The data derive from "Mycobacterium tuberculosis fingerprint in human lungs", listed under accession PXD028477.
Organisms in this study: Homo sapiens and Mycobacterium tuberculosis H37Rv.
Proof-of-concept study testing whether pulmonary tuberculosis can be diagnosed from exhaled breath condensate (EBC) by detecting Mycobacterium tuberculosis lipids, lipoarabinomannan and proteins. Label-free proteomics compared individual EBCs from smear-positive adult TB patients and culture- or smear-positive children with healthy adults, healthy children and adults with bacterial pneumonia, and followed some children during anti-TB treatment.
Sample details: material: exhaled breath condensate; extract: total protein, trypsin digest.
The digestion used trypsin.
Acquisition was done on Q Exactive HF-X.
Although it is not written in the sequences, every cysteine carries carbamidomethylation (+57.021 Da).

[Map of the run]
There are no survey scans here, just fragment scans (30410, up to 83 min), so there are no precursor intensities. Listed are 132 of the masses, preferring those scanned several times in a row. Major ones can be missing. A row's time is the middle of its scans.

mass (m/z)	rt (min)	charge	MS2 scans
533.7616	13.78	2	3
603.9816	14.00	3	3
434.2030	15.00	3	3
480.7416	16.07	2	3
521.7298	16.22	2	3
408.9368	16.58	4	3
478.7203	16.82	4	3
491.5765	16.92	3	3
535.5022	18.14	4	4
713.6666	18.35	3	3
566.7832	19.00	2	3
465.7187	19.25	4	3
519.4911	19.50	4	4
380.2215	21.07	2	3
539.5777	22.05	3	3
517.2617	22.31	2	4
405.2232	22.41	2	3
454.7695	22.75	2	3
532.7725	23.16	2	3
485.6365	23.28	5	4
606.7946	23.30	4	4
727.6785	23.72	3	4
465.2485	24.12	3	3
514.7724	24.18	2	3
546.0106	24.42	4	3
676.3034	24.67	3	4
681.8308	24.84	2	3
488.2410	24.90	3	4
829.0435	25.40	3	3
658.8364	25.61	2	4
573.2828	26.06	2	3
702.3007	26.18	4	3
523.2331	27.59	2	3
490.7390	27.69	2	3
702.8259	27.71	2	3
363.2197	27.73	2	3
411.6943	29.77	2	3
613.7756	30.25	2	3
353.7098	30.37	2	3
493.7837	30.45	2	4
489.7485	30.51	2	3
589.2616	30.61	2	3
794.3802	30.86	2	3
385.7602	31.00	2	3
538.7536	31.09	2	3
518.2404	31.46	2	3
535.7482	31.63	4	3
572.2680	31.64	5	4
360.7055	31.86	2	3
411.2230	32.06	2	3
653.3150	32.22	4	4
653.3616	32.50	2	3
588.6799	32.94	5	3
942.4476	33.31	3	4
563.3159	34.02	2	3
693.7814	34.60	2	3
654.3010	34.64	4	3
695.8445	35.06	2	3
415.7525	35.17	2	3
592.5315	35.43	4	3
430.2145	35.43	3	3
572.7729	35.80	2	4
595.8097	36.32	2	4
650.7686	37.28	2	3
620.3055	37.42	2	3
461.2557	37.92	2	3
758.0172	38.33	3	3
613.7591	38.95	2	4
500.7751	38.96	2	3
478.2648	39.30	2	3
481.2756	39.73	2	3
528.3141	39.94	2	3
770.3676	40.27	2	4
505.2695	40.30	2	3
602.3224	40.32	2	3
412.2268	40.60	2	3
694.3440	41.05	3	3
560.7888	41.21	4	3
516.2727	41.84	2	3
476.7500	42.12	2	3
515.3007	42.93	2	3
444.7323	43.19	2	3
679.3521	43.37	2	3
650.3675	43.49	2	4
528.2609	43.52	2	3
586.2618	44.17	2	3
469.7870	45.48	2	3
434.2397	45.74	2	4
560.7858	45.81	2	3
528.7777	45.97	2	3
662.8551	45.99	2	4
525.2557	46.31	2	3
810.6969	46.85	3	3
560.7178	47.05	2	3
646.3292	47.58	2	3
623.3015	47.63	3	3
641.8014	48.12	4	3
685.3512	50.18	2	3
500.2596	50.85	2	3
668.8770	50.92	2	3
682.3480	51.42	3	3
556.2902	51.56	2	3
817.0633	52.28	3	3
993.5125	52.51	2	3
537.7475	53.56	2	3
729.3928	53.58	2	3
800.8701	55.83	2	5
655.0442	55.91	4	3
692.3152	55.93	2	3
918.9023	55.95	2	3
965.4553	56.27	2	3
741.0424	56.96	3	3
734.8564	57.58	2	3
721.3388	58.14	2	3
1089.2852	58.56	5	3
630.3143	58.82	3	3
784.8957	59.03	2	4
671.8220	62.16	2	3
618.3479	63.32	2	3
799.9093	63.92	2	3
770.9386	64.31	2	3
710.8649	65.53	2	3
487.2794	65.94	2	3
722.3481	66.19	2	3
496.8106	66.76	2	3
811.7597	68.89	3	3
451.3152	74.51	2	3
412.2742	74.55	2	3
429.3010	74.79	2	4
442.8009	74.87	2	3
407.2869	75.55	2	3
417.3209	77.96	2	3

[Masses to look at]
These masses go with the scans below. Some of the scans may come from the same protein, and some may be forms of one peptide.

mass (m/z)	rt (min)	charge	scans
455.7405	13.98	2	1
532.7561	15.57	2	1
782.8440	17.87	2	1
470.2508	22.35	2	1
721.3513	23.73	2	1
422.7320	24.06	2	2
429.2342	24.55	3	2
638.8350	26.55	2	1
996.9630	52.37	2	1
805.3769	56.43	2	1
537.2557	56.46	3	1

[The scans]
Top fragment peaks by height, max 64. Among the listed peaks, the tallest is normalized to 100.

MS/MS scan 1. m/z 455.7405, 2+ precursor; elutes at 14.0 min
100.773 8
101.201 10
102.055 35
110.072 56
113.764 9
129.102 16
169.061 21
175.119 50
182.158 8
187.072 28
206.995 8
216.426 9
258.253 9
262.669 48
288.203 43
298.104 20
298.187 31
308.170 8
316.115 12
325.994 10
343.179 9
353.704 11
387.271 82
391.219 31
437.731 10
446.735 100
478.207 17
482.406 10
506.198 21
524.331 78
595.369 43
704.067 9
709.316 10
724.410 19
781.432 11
Candidate: EGEAHVIR (prob. 99%)
From: Beta-carbonic anhydrase 1 (mtcA1, P9WPJ7)
Labelled peaks:
- a1, 102.06
- immonium H, 110.07
- b2-H2O, 169.06
- y1, 175.12
- b2, 187.07
- y4++, 262.67
- y2, 288.20
- b3-H2O, 298.10
- y5++, 298.19
- internal-AHV, 308.17
- b3, 316.12
- y6-H2O++, 353.70
- y3, 387.27
- y7++, 391.22
- parent-H2O++, 446.74
- b5-H2O, 506.20
- y4, 524.33
- y5, 595.37
- y6, 724.41
- y7, 781.43

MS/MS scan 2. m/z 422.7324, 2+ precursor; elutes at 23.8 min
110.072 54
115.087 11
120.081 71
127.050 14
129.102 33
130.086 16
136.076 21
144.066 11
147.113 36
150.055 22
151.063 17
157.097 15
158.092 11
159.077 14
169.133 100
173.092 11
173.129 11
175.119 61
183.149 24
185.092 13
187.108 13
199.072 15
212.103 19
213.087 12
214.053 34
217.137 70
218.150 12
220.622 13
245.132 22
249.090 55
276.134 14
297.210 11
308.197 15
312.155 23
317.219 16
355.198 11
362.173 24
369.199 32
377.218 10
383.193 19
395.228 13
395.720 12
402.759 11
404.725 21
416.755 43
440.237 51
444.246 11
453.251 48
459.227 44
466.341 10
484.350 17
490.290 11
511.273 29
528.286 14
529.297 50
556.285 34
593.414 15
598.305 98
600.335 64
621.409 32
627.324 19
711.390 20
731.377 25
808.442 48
Candidate: LMAPDVAK (prob. 99%)
From: Serine hydroxymethyltransferase 1 (glyA1, P9WGI8)
Labelled peaks:
- y1-H2O, 129.10
- y1-NH3, 130.09
- y1, 147.11
- a2, 217.14
- y2, 218.15
- b2, 245.13
- y3, 317.22
- y5, 529.30
- y6, 600.34
- b6, 627.32
- y7, 731.38
Likely interfering peptide: TM[Oxidation]IPPLSAAGHR (3+, m/z 422.89): y1 175.12, b2 249.09, b3 362.17, y3 369.20, y4 440.24, b4 459.23, y5 511.27, y6 598.31, y7 711.39, y8 808.44

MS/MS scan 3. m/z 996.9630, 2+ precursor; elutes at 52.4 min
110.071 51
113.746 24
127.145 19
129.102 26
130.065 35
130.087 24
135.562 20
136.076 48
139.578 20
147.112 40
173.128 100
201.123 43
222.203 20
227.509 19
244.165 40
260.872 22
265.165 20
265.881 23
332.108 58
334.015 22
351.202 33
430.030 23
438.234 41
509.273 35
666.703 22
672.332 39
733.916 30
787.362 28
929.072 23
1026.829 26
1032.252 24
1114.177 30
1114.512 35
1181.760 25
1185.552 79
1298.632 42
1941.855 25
Candidate: TVTDDYLANNVDYASGFK (prob. 99%)
From: Beta-carbonic anhydrase 1 (mtcA1, P9WPJ7)
Labelled peaks:
- y1-H2O, 129.10
- y1-NH3, 130.09
- immonium Y, 136.08
- y1, 147.11
- a2, 173.13
- b2, 201.12
- internal-TDD, 332.11
- y3, 351.20
- y4, 438.23
- y5, 509.27
- y6, 672.33
- y7, 787.36
- y10, 1114.51
- y11, 1185.55
- y12, 1298.63

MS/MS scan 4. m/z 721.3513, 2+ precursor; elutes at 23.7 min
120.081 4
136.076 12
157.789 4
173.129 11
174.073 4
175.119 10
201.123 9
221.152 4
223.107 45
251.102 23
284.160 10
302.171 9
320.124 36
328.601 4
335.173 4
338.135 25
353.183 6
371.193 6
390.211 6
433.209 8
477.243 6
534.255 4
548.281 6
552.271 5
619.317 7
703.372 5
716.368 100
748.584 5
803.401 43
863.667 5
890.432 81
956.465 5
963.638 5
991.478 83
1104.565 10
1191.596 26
Candidate: SYSLTSSPAASGSAR (prob. 99%)
From: NADPH oxidoreductase (Rv3230c, P9WNE9)
Labelled peaks:
- immonium Y, 136.08
- internal-SL-CO, 173.13
- y1, 175.12
- internal-SL, 201.12
- a2, 223.11
- b2, 251.10
- internal-SLT-H2O, 284.16
- internal-SLT, 302.17
- b3-H2O, 320.12
- b3, 338.14
- y4, 390.21
- b4-H2O, 433.21
- y5, 477.24
- b5-H2O, 534.26
- y6, 548.28
- b5, 552.27
- y7, 619.32
- y8, 716.37
- y9, 803.40
- y10, 890.43
- y11, 991.48
- y12, 1104.57
- y13, 1191.60

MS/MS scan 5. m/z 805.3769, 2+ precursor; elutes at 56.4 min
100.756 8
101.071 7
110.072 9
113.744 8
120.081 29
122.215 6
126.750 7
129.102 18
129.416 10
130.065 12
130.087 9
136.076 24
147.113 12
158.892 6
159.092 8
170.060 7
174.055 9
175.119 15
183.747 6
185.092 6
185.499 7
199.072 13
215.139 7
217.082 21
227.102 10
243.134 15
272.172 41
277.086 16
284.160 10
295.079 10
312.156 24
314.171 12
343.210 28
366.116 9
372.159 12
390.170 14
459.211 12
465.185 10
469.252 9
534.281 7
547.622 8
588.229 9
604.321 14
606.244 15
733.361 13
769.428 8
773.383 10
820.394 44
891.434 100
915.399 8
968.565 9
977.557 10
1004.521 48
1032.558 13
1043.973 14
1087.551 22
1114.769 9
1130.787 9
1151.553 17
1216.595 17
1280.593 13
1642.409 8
Candidate: DTLEM[Oxidation]IASENFAPR (prob. 99%)
From: Serine hydroxymethyltransferase 1 (glyA1, P9WGI8)
Labelled peaks:
- immonium F, 120.08
- y1, 175.12
- b2-H2O, 199.07
- internal-TL, 215.14
- b2, 217.08
- internal-LE, 243.13
- y2, 272.17
- internal-EM[Oxidation], 277.09
- b3-H2O, 312.16
- y3, 343.21
- internal-LEM[Oxidation]-H2O, 372.16
- internal-LEM[Oxidation], 390.17
- b4, 459.21
- b5-H2O, 588.23
- y5, 604.32
- b5, 606.24
- y6, 733.36
- parent-CH4SO++, 773.38
- y7, 820.39
- y8, 891.43
- y9, 1004.52
- y10-CH4SO, 1087.55
- y10, 1151.55
- y11-CH4SO, 1216.60
- y11, 1280.59

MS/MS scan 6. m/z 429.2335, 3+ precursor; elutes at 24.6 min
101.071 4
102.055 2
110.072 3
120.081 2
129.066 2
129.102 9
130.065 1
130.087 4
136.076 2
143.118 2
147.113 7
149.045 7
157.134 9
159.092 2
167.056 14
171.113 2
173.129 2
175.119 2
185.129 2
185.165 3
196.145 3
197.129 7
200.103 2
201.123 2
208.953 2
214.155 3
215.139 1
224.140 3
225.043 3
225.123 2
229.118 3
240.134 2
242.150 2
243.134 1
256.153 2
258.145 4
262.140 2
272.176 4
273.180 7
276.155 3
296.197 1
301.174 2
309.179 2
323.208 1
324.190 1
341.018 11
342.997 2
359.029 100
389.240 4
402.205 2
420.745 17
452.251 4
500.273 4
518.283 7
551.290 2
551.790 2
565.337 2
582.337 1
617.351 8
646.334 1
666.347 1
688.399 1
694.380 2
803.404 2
Candidate: ALGAAVHYAAVDK (prob. 90%)
From: Mycosin-5 (mycP5, O53945)
Labelled peaks:
- immonium H, 110.07
- y1-H2O, 129.10
- y1-NH3, 130.09
- immonium Y, 136.08
- y1, 147.11
- a2, 157.13
- b2, 185.13
- a3, 214.16
- b3-H2O, 224.14
- b3, 242.15
- y2, 262.14
- y7++, 402.21
- y11++, 551.29
- y11++ M+1, 551.79
- y6, 666.35
- y7, 803.40

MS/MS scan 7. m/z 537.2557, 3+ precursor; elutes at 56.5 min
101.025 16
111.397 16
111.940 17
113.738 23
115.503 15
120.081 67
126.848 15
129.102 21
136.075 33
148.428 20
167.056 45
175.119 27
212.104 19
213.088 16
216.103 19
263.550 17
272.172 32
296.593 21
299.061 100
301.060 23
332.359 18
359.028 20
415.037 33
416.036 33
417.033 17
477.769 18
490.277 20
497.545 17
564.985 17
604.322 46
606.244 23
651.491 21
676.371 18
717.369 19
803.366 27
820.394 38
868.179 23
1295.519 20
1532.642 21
Same neutral mass as scan 5, at another charge and at about the same time. The peaks in common include that scan's b5, y1, y2, y5 and y7.
Candidate: DTLEM[Oxidation]IASENFAPR (prob. 90%)
From: Serine hydroxymethyltransferase 1 (glyA1, P9WGI8)
Labelled peaks:
- immonium F, 120.08
- y1, 175.12
- y2, 272.17
- y4, 490.28
- y5, 604.32
- b5, 606.24
- y7-NH3, 803.37
- y7, 820.39

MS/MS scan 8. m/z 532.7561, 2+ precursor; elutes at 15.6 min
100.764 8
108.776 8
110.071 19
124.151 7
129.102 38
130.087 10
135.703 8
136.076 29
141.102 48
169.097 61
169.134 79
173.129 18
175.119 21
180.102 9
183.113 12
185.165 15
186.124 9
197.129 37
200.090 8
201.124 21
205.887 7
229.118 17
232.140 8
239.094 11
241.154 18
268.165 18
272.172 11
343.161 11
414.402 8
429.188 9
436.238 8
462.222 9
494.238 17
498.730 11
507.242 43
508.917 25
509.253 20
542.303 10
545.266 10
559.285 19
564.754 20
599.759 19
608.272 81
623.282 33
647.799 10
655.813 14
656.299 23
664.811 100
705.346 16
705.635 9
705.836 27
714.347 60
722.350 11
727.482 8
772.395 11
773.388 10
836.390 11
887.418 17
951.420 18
Candidate: IDNVETM[Oxidation]AR (prob. 90%)
From: Mycosin-5 (mycP5, O53945)
Labelled peaks:
- y1, 175.12
- a2, 201.12
- b2, 229.12
- b3, 343.16
- y4, 494.24
- y5-CH4SO, 559.29
- y5, 623.28
- y6, 722.35
- y7-CH4SO, 772.40
- y7, 836.39
- y8-CH4SO, 887.42
- y8, 951.42

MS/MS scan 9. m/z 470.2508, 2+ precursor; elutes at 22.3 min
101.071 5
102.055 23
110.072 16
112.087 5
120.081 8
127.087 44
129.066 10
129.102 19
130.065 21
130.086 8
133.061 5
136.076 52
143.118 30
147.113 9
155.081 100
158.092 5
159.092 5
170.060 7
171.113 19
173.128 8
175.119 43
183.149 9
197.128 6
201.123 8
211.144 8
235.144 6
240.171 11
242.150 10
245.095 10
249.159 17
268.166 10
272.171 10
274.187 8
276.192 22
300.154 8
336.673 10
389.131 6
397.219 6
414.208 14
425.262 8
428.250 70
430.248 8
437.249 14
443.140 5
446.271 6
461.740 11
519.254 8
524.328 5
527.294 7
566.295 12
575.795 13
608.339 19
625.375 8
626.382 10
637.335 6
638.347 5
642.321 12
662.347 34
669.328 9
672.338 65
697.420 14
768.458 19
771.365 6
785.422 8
Candidate: GPLPM[Oxidation]PPSK (prob. 95%)
From: Beta-carbonic anhydrase 1 (mtcA1, P9WPJ7)
Labelled peaks:
- a2, 127.09
- y1-H2O, 129.10
- y1-NH3, 130.09
- y1, 147.11
- b2, 155.08
- a3, 240.17
- b3, 268.17
- y6++, 336.67
- y4, 428.25
- parent-NH3++, 461.74
- y6-CH4SO, 608.34
- y6, 672.34
- y7, 785.42
Likely interfering peptide: GLAATVIHR (2+, m/z 469.28): b2 171.11, y1 175.12, b3 242.15, y3 425.26, y4 524.33, y5 625.38, b7 626.38

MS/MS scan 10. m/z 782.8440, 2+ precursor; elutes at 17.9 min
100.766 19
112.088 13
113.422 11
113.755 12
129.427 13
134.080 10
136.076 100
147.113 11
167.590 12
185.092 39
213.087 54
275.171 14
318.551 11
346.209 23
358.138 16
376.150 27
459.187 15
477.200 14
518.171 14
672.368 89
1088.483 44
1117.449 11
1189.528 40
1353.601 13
Candidate: DPYTGDEDPQTAQK (prob. 99%)
From: Mycosin-5 (mycP5, O53945)
Labelled peaks:
- immonium Y, 136.08
- y1, 147.11
- a2, 185.09
- b2, 213.09
- y2, 275.17
- y3, 346.21
- b3-H2O, 358.14
- b3, 376.15
- b4-H2O, 459.19
- b4, 477.20
- y6, 672.37
- y10, 1088.48
- y11, 1189.53

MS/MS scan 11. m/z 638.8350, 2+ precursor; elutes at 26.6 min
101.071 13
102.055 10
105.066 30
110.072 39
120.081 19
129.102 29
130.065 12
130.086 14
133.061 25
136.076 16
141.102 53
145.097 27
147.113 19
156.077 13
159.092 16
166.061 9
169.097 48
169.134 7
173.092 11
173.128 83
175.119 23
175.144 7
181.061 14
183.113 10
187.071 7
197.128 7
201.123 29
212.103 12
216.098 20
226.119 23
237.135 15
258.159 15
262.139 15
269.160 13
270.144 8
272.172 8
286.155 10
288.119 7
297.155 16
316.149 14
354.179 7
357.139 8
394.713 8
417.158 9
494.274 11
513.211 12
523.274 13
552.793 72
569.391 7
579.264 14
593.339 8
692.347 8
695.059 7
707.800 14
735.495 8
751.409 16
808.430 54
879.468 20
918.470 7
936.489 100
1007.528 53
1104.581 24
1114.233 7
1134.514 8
Candidate: TAPAGAGGTVTFAR (prob. 99%)
From: NADPH oxidoreductase (Rv3230c, P9WNE9)
Labelled peaks:
- immonium F, 120.08
- a2, 145.10
- b2, 173.09
- y1, 175.12
- internal-GGT, 216.10
- internal-PAG, 226.12
- b3, 270.14
- internal-APAG, 297.16
- internal-PAGAG, 354.18
- y4, 494.27
- y12++, 552.79
- y5, 593.34
- y7, 751.41
- y8, 808.43
- y9, 879.47
- y10-H2O, 918.47
- y10, 936.49
- y11, 1007.53
- y12, 1104.58

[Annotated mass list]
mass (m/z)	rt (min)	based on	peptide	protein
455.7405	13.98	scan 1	EGEAHVIR	mtcA1
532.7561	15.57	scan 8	IDNVETM[Oxidation]AR	mycP5
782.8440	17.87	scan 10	DPYTGDEDPQTAQK	mycP5
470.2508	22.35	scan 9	GPLPM[Oxidation]PPSK	mtcA1
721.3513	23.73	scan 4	SYSLTSSPAASGSAR	Rv3230c
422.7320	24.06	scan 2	LMAPDVAK	glyA1
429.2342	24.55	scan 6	ALGAAVHYAAVDK	mycP5
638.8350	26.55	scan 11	TAPAGAGGTVTFAR	Rv3230c
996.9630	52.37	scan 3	TVTDDYLANNVDYASGFK	mtcA1
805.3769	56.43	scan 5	DTLEM[Oxidation]IASENFAPR	glyA1
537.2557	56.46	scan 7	DTLEM[Oxidation]IASENFAPR	glyA1

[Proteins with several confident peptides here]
- Scans 1, 3 and 9: 3 peptides of Beta-carbonic anhydrase 1 (mtcA1, P9WPJ7). These scans cover residues 2-28 and 50-57 of its 163 residues.
- Scans 2, 5 and 7: 2 peptides of Serine hydroxymethyltransferase 1 (glyA1, P9WGI8). These scans cover residues 37-50 and 309-316 of its 438 residues.
- Scans 4 and 11: 2 peptides of NADPH oxidoreductase (Rv3230c, P9WNE9). These scans cover residues 110-124 and 292-305 of its 380 residues.
- Scans 6, 8 and 10: 3 peptides of Mycosin-5 (mycP5, O53945). These scans cover residues 292-314 and 345-357 of its 585 residues.